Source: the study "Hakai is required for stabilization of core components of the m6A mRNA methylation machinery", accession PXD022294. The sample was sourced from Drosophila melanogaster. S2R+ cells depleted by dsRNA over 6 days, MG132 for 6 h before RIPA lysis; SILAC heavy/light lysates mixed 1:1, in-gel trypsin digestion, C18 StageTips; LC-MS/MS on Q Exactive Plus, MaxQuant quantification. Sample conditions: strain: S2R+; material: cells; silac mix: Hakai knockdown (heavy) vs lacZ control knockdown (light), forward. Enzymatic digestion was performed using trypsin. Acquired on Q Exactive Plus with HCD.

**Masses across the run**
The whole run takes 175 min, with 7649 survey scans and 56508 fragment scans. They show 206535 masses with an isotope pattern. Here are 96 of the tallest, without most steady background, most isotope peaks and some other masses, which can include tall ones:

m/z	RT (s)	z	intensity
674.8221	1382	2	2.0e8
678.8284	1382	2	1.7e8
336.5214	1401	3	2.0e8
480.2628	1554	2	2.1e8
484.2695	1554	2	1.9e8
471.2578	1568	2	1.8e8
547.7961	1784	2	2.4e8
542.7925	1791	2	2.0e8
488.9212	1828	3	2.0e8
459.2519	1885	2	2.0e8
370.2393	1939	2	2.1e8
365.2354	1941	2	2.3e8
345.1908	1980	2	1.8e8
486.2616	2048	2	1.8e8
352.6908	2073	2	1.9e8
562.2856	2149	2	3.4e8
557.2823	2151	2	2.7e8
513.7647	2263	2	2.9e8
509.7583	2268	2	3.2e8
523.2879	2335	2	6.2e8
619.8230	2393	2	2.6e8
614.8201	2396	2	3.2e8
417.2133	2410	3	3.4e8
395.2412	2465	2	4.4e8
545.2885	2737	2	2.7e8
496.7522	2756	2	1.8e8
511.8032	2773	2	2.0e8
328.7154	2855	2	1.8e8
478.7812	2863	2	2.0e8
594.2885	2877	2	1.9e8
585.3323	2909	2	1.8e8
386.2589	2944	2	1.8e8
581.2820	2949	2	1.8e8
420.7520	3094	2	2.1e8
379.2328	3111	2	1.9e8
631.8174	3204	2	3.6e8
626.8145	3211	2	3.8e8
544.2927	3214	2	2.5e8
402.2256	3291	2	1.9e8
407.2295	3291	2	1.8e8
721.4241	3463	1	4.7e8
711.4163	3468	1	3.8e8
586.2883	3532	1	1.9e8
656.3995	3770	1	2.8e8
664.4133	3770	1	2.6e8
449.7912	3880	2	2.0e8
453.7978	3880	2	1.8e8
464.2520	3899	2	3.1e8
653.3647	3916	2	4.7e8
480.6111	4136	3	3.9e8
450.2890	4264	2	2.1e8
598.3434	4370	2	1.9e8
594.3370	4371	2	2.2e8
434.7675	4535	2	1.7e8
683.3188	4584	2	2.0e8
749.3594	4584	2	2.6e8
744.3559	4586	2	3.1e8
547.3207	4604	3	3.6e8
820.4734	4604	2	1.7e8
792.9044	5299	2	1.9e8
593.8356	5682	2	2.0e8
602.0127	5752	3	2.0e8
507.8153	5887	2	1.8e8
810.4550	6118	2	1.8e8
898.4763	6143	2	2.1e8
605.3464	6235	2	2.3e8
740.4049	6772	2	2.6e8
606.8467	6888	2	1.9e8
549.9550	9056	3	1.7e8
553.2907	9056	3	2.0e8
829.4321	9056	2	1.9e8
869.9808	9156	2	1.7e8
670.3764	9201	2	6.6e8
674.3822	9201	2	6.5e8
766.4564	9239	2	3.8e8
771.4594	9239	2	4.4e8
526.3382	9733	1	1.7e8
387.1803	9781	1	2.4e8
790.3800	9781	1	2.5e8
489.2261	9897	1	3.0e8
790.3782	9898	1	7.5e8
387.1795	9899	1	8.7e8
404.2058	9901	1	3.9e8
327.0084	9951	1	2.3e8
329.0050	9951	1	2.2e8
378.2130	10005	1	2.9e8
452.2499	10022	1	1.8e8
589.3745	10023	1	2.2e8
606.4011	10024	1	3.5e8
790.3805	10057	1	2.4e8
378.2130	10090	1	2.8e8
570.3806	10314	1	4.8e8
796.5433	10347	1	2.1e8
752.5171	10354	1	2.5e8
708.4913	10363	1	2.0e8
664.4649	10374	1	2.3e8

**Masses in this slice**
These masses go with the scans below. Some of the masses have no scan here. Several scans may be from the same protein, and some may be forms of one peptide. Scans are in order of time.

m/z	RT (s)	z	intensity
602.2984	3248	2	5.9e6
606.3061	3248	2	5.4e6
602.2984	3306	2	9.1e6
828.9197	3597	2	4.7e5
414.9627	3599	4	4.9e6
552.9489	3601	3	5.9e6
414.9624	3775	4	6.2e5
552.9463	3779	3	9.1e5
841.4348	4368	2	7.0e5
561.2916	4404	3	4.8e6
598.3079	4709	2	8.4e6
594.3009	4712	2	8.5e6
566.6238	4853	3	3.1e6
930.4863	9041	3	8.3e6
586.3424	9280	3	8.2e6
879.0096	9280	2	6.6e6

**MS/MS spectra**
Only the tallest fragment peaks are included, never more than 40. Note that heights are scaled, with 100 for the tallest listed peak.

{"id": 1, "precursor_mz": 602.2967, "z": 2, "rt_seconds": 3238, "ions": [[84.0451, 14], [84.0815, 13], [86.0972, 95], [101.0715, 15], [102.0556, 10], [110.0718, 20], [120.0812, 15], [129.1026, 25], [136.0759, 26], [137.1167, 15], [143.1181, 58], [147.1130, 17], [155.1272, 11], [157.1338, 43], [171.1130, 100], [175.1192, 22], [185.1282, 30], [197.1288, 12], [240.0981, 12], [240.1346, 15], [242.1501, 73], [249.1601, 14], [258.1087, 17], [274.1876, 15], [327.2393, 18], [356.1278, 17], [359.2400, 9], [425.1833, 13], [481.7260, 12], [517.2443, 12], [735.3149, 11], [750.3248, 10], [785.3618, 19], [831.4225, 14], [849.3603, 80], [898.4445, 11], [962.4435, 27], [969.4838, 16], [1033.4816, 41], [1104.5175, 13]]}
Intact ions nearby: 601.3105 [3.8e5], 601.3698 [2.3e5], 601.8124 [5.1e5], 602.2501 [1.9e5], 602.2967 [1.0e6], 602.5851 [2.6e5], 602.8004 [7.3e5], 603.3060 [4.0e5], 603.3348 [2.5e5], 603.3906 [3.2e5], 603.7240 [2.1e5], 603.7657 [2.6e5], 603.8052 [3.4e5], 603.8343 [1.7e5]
Fragment assignments:
m/z 147.11: y1+ +K
m/z 735.31: y6+
m/z 849.36: y7+ +N
m/z 425.18: y7++
m/z 962.44: y8+ +I
m/z 481.73: y8++
m/z 1033.48: y9+ +A
m/z 517.24: y9++
m/z 1104.52: y10+ +A
m/z 171.11: b2+ +VA
m/z 242.15: b3+ +A
m/z 129.10: y1-H2O+
m/z 785.36: y7-CH4SO+
m/z 898.44: y8-CH4SO+
m/z 969.48: y9-CH4SO+
m/z 143.12: a2+
m/z 157.13: internal AI-CO
m/z 185.13: internal AI
m/z 84.08: imm K-NH3
m/z 86.10: imm L/I
Match: VAAINM(ox)C(nem)GGVK (confident)
Protein: EG:22E5.5 protein (EG:22E5.5, Q7K7B5)

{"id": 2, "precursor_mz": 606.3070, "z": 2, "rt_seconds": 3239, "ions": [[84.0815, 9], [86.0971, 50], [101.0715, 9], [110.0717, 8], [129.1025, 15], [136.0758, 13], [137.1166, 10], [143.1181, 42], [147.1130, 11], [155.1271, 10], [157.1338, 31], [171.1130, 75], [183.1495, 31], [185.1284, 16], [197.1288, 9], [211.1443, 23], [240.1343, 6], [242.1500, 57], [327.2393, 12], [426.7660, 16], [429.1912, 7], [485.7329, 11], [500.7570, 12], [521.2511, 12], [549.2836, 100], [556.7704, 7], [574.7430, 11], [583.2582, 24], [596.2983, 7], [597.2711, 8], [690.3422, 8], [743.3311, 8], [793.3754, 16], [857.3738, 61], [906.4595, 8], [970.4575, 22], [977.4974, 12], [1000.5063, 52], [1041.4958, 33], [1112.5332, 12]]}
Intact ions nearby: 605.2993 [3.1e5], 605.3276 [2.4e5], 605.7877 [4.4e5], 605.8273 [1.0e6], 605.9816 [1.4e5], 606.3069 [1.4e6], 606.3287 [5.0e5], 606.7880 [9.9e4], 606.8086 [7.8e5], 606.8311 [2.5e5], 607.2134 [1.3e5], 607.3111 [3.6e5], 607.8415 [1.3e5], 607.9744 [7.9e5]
Against scan 1, this peptide measures about 8.02 Da heavier. Shared peaks include scan 1's b2+ and b3+. Shifted by that mass, divided by the ion's charge: scan 1's y6+ to 743.33, y7+ to 857.37, y7++ to 429.19, y8+ to 970.46, y8++ to 485.73.
Fragment assignments:
m/z 155.13: y1+ +K(+8)
m/z 596.30: y5+
m/z 743.33: y6+ +M(ox)
m/z 857.37: y7+ +N
m/z 429.19: y7++
m/z 970.46: y8+ +I
m/z 485.73: y8++
m/z 1041.50: y9+ +A
m/z 521.25: y9++
m/z 1112.53: y10+ +A
m/z 556.77: y10++
m/z 171.11: b2+ +VA
m/z 242.15: b3+ +A
m/z 137.12: y1-H2O+
m/z 793.38: y7-CH4SO+
m/z 906.46: y8-CH4SO+
m/z 977.50: y9-CH4SO+
m/z 143.12: a2+
m/z 157.13: internal AI-CO
m/z 185.13: internal AI
m/z 86.10: imm L/I
Match: VAAINM(ox)C(nem)GGVK(+8) (confident)
Protein: EG:22E5.5 protein (EG:22E5.5, Q7K7B5)

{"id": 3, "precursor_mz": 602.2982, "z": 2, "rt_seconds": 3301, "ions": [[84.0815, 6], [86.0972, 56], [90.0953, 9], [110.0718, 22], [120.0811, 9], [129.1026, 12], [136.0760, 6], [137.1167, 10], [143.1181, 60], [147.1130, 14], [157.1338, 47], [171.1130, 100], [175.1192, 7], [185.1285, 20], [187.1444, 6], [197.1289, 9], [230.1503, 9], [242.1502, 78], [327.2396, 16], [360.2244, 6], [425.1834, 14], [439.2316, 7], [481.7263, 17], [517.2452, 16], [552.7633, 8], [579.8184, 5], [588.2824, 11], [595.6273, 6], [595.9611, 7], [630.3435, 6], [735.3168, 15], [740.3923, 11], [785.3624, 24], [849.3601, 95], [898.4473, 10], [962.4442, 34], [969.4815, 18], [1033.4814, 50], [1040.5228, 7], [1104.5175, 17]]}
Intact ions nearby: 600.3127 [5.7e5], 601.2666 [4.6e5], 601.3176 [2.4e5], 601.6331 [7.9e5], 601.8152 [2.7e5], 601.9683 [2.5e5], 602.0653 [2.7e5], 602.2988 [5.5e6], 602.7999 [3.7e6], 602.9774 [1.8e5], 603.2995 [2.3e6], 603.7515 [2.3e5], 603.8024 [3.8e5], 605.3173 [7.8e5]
The same precursor as scan 1. Shared peaks include that scan's y6+, y7+, y7++, y8+, y8++, y9+, y9++ and y10+.
Fragment assignments:
m/z 147.11: y1+ +K
m/z 360.22: y4+ +GGV
m/z 588.28: y5+ +C(nem)
m/z 735.32: y6+ +M(ox)
m/z 849.36: y7+ +N
m/z 425.18: y7++
m/z 962.44: y8+ +I
m/z 481.73: y8++
m/z 1033.48: y9+ +A
m/z 517.25: y9++
m/z 1104.52: y10+ +A
m/z 552.76: y10++
m/z 171.11: b2+ +VA
m/z 242.15: b3+ +A
m/z 129.10: y1-H2O+
m/z 785.36: y7-CH4SO+
m/z 898.45: y8-CH4SO+
m/z 969.48: y9-CH4SO+
m/z 1040.52: y10-CH4SO+
m/z 143.12: a2+
m/z 157.13: internal AI-CO
m/z 185.13: internal AI
m/z 84.08: imm K-NH3
m/z 86.10: imm L/I
Match: VAAINM(ox)C(nem)GGVK (confident)
Protein: EG:22E5.5 protein (EG:22E5.5, Q7K7B5)

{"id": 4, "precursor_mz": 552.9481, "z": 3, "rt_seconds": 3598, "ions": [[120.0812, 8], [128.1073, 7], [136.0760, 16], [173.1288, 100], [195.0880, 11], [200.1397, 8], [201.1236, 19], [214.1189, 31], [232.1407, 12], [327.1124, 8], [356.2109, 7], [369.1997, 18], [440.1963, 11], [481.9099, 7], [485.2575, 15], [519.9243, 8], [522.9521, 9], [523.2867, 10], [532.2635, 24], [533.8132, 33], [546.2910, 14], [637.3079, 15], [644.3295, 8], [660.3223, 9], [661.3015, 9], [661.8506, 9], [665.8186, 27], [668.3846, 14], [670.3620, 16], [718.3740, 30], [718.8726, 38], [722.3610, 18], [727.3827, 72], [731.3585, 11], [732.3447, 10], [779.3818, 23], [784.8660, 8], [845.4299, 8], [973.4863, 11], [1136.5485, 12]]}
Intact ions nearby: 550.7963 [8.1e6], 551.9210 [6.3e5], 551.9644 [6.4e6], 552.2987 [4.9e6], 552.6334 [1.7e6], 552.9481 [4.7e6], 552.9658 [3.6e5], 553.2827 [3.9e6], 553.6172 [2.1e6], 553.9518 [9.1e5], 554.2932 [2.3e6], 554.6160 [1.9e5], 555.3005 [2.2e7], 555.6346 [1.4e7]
Fragment assignments:
m/z 232.14: y2+ +GR
m/z 369.20: y3+ +H
m/z 532.26: y4+ +Y
m/z 661.30: y5+ +Q(deam)
m/z 732.34: y6+ +A
m/z 845.43: y7+ +L
m/z 973.49: y8+ +Q
m/z 1136.55: y9+ +Y
m/z 637.31: y10++ +H
m/z 665.82: y11++ +G
m/z 722.36: y12++ +I
m/z 481.91: y12+++
m/z 779.38: y13++ +N
m/z 519.92: y13+++
m/z 214.12: b2+ +VN
m/z 136.08: imm Y
Match: VNIGHYQLAQ(deam)YHGR (fairly confident) or VNIGHYQ(deam)LAQYHGR (doubtful)
The doubt is over which residue is modified.
Protein: EG:22E5.5 protein (EG:22E5.5, Q7K7B5)

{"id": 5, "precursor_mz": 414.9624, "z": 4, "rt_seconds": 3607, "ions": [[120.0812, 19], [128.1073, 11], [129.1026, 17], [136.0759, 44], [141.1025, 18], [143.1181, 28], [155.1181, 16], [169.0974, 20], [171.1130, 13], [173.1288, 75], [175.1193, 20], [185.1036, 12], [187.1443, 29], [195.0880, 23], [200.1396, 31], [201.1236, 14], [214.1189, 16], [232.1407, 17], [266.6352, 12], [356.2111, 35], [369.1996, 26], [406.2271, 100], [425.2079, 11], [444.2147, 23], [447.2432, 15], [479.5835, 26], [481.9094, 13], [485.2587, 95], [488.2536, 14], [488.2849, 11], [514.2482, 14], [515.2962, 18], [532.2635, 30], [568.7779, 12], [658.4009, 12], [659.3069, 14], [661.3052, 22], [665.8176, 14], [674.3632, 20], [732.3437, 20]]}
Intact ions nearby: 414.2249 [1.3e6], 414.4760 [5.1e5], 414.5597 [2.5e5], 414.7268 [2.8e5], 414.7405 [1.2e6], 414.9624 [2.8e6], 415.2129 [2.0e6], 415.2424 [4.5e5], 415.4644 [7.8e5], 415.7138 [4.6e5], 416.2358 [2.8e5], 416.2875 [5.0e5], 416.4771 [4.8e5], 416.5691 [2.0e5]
The same neutral mass as scan 4, in a different charge state and at about the same time. The peaks in common include scan 4's b2+, y2+, y3+, y4+, y5+, y6+, y11++ and y12+++.
Fragment assignments:
m/z 175.12: y1+ +R
m/z 232.14: y2+ +G
m/z 369.20: y3+ +H
m/z 185.10: y3++
m/z 532.26: y4+ +Y
m/z 266.64: y4++
m/z 661.31: y5+ +Q(deam)
m/z 732.34: y6+ +A
m/z 568.78: y9++ +YQL
m/z 425.21: y10+++ +H
m/z 665.82: y11++ +G
m/z 444.21: y11+++
m/z 481.91: y12+++ +I
m/z 214.12: b2+ +VN
m/z 136.08: imm Y
Match: VNIGHYQLAQ(deam)YHGR (confident)
Protein: EG:22E5.5 protein (EG:22E5.5, Q7K7B5)

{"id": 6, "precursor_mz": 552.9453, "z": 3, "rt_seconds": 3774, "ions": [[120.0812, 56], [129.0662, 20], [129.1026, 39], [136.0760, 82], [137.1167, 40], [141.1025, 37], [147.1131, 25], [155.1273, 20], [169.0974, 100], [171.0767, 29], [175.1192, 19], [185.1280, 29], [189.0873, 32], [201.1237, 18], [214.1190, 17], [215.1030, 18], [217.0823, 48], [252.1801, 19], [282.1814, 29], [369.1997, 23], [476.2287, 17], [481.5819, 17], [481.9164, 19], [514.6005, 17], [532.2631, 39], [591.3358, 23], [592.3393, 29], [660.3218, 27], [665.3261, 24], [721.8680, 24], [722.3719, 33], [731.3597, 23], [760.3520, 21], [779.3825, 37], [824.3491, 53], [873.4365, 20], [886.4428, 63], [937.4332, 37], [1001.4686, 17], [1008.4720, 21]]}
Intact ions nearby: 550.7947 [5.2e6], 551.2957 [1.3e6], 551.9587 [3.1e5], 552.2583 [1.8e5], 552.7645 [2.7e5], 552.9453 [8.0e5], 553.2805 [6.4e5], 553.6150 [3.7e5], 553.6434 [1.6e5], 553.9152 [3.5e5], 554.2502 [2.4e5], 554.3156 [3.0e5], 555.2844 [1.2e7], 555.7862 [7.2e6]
The same neutral mass as scan 5, in a different charge state, but 3 min later. A modification may sit on another residue here, which would move the fragments between the two sites. Shared peaks include that scan's y1+, y3+ and y4+.
Fragment assignments:
m/z 175.12: y1+ +R
m/z 369.20: y3+ +HG
m/z 532.26: y4+ +Y
m/z 660.32: y5+ +Q
m/z 731.36: y6+ +A
m/z 665.33: y11++
m/z 721.87: y12++ +I
m/z 481.58: y12+++
m/z 779.38: y13++ +N(deam)
m/z 215.10: b2+ +VN(deam)
m/z 136.08: imm Y
m/z 481.92: y12+++ M+1
m/z 722.37: y12++ M+1
Match: VN(deam)IGHYQLAQYHGR (confident)
Protein: EG:22E5.5 protein (EG:22E5.5, Q7K7B5)

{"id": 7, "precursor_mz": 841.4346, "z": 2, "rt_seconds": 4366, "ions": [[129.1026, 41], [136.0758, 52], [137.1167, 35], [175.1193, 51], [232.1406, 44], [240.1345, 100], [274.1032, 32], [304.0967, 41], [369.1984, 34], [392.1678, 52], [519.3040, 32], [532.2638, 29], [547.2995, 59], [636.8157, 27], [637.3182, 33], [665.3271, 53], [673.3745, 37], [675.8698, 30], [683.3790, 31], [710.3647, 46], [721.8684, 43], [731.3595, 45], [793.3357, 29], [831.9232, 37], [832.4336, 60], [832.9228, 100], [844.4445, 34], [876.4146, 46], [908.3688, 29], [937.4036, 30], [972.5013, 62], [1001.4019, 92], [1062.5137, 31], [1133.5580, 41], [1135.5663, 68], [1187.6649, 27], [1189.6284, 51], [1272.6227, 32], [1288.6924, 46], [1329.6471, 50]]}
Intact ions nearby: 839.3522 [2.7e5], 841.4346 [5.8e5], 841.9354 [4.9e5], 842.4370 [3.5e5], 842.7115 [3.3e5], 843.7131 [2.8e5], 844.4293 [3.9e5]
Against scan 4, this peptide measures about 25.03 Da heavier. Shared peaks include that scan's y2+, y3+ and y4+.
Fragment assignments:
m/z 175.12: y1+ +R
m/z 232.14: y2+ +G
m/z 369.20: y3+ +H
m/z 532.26: y4+ +Y
m/z 731.36: y6+ +AQ
m/z 844.44: y7+ +L
m/z 972.50: y8+ +Q
m/z 1135.57: y9+ +Y
m/z 1272.62: y10+ +H
m/z 636.82: y10++
m/z 1329.65: y11+ +G
m/z 665.33: y11++
m/z 721.87: y12++ +I
m/z 240.13: b2+ +(+26)-VN
m/z 547.30: b5+ +IGH
m/z 710.36: b6+ +Y
m/z 519.30: a5+
m/z 832.43: precursor-H2O++
m/z 832.92: precursor-NH3++
m/z 136.08: imm Y
m/z 637.32: y10++ M+1
Match: (+26)-VNIGHYQLAQYHGR (fairly confident)
Protein: EG:22E5.5 protein (EG:22E5.5, Q7K7B5)

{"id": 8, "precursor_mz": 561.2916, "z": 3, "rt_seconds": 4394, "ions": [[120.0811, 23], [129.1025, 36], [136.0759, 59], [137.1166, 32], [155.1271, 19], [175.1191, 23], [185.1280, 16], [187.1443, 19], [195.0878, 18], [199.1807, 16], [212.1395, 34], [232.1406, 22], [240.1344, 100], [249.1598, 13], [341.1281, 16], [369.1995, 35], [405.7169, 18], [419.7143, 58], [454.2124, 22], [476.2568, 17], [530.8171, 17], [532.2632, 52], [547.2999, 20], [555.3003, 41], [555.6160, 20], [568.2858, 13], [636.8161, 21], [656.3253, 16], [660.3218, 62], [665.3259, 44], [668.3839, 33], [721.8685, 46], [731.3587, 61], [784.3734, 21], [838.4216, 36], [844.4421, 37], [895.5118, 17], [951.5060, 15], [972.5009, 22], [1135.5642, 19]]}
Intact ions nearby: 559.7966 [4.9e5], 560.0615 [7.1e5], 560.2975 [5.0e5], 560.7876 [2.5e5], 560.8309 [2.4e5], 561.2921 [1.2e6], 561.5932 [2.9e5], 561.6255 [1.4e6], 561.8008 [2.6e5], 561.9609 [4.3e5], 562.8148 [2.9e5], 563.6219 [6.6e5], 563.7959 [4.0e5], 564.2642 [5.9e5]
The same neutral mass as scan 7, in a different charge state and at about the same time. Shared peaks include that scan's y4+, y6+, y7+, y8+, y9+, y10++, y11++ and y12++.
Fragment assignments:
m/z 175.12: y1+ +R
m/z 232.14: y2+ +G
m/z 369.20: y3+ +H
m/z 532.26: y4+ +Y
m/z 660.32: y5+ +Q
m/z 731.36: y6+ +A
m/z 844.44: y7+ +L
m/z 972.50: y8+ +Q
m/z 1135.56: y9+ +Y
m/z 568.29: y9++
m/z 636.82: y10++ +H
m/z 665.33: y11++ +G
m/z 721.87: y12++ +I
m/z 240.13: b2+ +(+26)-VN
m/z 547.30: b5+ +IGH
m/z 838.42: b7+ +YQ
m/z 419.71: b7++
m/z 951.51: b8+ +L
m/z 476.26: b8++
m/z 212.14: a2+
m/z 555.62: precursor-NH3+++
m/z 185.13: internal LA
m/z 195.09: internal GH
m/z 136.08: imm Y
Match: (+26)-VNIGHYQLAQYHGR (leaning)
Protein: EG:22E5.5 protein (EG:22E5.5, Q7K7B5), if the peptide is right

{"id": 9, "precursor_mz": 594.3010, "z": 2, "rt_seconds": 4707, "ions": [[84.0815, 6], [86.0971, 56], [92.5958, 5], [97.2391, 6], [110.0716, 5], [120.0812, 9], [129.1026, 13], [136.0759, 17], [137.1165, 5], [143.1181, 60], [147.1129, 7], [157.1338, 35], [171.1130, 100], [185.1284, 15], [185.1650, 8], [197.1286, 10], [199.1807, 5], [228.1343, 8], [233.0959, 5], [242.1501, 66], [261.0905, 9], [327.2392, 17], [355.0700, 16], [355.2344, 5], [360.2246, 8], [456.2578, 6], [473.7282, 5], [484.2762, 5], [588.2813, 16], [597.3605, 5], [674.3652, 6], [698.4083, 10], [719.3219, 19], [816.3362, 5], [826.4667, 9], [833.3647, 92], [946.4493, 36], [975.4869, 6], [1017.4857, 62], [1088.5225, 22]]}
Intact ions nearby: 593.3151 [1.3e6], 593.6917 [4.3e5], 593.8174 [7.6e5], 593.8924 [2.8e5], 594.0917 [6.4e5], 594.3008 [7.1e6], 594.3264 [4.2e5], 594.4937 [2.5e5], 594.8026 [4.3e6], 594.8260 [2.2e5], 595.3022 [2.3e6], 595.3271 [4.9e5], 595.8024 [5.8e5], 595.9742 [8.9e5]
Relative to scan 1, the neutral mass is about 15.99 Da lighter. Recurring here: that scan's b2+, b3+ and y1+. Shifted by that mass, divided by the ion's charge: that scan's y6+ to 719.32, y7+ to 833.36, y8+ to 946.45, y8++ to 473.73, y9+ to 1017.49.
Fragment assignments:
m/z 147.11: y1+ +K
m/z 360.22: y4+ +GGV
m/z 588.28: y5+ +C(nem)
m/z 719.32: y6+ +M
m/z 833.36: y7+ +N
m/z 946.45: y8+ +I
m/z 473.73: y8++
m/z 1017.49: y9+ +A
m/z 1088.52: y10+ +A
m/z 171.11: b2+ +VA
m/z 242.15: b3+ +A
m/z 355.23: b4+ +I
m/z 129.10: y1-H2O+
m/z 816.34: y7-NH3+
m/z 143.12: a2+
m/z 327.24: a4+
m/z 157.13: internal AI-CO
m/z 185.13: internal AI
m/z 228.13: internal IN
m/z 84.08: imm K-NH3
m/z 86.10: imm L/I
Match: VAAINMC(nem)GGVK (confident)
Protein: EG:22E5.5 protein (EG:22E5.5, Q7K7B5)

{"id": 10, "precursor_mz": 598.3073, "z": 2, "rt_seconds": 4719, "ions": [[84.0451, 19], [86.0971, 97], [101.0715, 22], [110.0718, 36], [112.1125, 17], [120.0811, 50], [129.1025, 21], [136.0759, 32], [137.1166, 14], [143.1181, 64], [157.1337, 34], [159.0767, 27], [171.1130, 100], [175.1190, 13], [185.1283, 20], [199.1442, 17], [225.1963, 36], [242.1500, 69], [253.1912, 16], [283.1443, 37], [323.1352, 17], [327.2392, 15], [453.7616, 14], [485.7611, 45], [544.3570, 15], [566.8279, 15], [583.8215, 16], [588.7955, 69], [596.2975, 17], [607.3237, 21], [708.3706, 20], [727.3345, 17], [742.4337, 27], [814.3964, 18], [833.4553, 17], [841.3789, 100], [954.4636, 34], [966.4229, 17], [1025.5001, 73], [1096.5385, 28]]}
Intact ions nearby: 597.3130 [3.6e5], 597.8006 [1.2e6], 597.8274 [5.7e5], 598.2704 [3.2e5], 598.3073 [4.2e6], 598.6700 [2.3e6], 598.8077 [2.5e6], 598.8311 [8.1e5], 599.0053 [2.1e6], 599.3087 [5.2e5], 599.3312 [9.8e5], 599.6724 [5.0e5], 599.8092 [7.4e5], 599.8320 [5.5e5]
Relative to scan 9, this peptide measures about 8.01 Da heavier. Recurring here: scan 9's b2+ and b3+. Shifted by that mass: scan 9's y5+ to 596.30, y6+ to 727.33, y7+ to 841.38, y8+ to 954.46, y9+ to 1025.50.
Fragment assignments:
m/z 596.30: y5+
m/z 727.33: y6+ +M
m/z 841.38: y7+ +N
m/z 954.46: y8+ +I
m/z 1025.50: y9+ +A
m/z 1096.54: y10+ +A
m/z 171.11: b2+ +VA
m/z 242.15: b3+ +A
m/z 137.12: y1-H2O+
m/z 143.12: a2+
m/z 157.13: internal AI-CO
m/z 185.13: internal AI
m/z 86.10: imm L/I
Match: VAAINMC(nem)GGVK(+8) (confident)
Protein: EG:22E5.5 protein (EG:22E5.5, Q7K7B5)

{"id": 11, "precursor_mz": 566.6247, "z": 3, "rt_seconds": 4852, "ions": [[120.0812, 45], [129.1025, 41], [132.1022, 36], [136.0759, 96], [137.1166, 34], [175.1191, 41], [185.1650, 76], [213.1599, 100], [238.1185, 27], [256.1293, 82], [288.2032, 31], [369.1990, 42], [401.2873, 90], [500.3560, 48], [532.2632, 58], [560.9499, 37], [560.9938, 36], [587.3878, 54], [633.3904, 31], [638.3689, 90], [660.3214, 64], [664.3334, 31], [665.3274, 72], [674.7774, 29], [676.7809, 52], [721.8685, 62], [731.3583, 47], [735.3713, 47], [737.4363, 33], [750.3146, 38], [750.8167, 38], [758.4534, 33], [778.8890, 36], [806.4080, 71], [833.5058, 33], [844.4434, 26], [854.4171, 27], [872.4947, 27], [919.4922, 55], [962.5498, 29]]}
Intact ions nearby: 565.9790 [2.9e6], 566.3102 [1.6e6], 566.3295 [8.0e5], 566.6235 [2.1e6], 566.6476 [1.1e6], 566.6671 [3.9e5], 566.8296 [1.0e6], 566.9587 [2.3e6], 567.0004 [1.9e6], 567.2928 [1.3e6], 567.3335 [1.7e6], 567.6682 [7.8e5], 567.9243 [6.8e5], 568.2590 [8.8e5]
Relative to scan 7, the neutral mass is about 16.00 Da heavier. The peaks in common include scan 7's y1+, y3+, y4+, y6+, y7+ and y12++. Moved by the same mass: that scan's b2+ to 256.13.
Fragment assignments:
m/z 175.12: y1+ +R
m/z 369.20: y3+ +HG
m/z 532.26: y4+ +Y
m/z 660.32: y5+ +Q
m/z 731.36: y6+ +A
m/z 844.44: y7+ +L
m/z 721.87: y12++
m/z 778.89: y13++ +N
m/z 256.13: b2+ +(ac)-VN
m/z 854.42: b7+
m/z 665.33: b11++
m/z 238.12: b2-H2O+
m/z 560.95: precursor-NH3+++
m/z 136.08: imm Y
Match: (ac)-VNIGHYQLAQYHGR (fairly confident)
Protein: EG:22E5.5 protein (EG:22E5.5, Q7K7B5)

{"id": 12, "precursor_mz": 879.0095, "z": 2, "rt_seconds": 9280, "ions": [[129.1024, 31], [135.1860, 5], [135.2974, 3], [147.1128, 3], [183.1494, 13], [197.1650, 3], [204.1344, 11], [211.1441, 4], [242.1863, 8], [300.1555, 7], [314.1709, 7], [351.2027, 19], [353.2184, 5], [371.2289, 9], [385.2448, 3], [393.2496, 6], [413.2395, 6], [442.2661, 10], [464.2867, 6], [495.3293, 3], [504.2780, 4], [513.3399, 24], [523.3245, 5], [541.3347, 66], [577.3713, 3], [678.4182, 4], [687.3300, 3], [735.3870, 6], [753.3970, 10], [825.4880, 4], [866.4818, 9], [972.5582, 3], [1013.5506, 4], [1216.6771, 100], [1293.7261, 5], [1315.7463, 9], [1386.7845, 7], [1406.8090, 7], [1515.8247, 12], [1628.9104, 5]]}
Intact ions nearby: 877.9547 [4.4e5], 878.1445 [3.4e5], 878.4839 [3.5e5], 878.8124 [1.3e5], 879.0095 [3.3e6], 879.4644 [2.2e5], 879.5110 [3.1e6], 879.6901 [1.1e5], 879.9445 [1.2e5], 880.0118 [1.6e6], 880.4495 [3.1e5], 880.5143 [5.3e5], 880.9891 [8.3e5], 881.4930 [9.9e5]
Fragment assignments:
m/z 147.11: y1+ +K
m/z 204.13: y2+ +G
m/z 351.20: y3+ +F
m/z 464.29: y4+ +I
m/z 577.37: y5+ +L
m/z 678.42: y6+ +T
m/z 825.49: y7+ +F
m/z 972.56: y8+ +F
m/z 1216.68: y10+ +PF
m/z 1315.75: y11+ +V
m/z 1386.78: y12+ +A
m/z 1515.82: y13+ +E
m/z 1628.91: y14+ +L
m/z 242.19: b2+ +KL
m/z 371.23: b3+ +E
m/z 442.27: b4+ +A
m/z 541.33: b5+ +V
m/z 1293.73: b11+
m/z 1406.81: b12+ +I
m/z 129.10: y1-H2O+
m/z 353.22: b3-H2O+
m/z 523.32: b5-H2O+
m/z 513.34: a5+
m/z 300.16: internal EAV
m/z 314.17: internal LEA
m/z 413.24: internal LEAV
m/z 753.40: internal PFFFTL
Match: KLEAVPFFFTLIFGK (confident)
Protein: EG:22E5.5 protein (EG:22E5.5, Q7K7B5)

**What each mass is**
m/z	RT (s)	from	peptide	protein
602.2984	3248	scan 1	VAAINM(ox)C(nem)GGVK	EG:22E5.5
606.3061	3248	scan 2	VAAINM(ox)C(nem)GGVK(+8)	EG:22E5.5
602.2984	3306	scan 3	VAAINM(ox)C(nem)GGVK	EG:22E5.5
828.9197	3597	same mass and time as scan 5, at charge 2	VNIGHYQLAQ(deam)YHGR	EG:22E5.5
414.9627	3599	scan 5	VNIGHYQLAQ(deam)YHGR	EG:22E5.5
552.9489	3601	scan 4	VNIGHYQLAQ(deam)YHGR (site uncertain)	EG:22E5.5
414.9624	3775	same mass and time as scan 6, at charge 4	VN(deam)IGHYQLAQYHGR	EG:22E5.5
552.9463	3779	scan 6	VN(deam)IGHYQLAQYHGR	EG:22E5.5
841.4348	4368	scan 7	(+26)-VNIGHYQLAQYHGR	EG:22E5.5
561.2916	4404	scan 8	(+26)-VNIGHYQLAQYHGR (uncertain)	EG:22E5.5, if the peptide is right
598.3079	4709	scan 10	VAAINMC(nem)GGVK(+8)	EG:22E5.5
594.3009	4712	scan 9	VAAINMC(nem)GGVK	EG:22E5.5
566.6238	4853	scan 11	(ac)-VNIGHYQLAQYHGR	EG:22E5.5
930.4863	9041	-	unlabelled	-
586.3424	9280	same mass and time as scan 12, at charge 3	KLEAVPFFFTLIFGK	EG:22E5.5
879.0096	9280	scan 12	KLEAVPFFFTLIFGK	EG:22E5.5

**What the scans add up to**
- Scans 1, 2, 3, 4, 5, 6, 7, 9, 10, 11 and 12: 3 peptides of EG:22E5.5 protein (EG:22E5.5, Q7K7B5). These scans cover residues 540-579 of its 665 residues. Scan 8 may belong here too.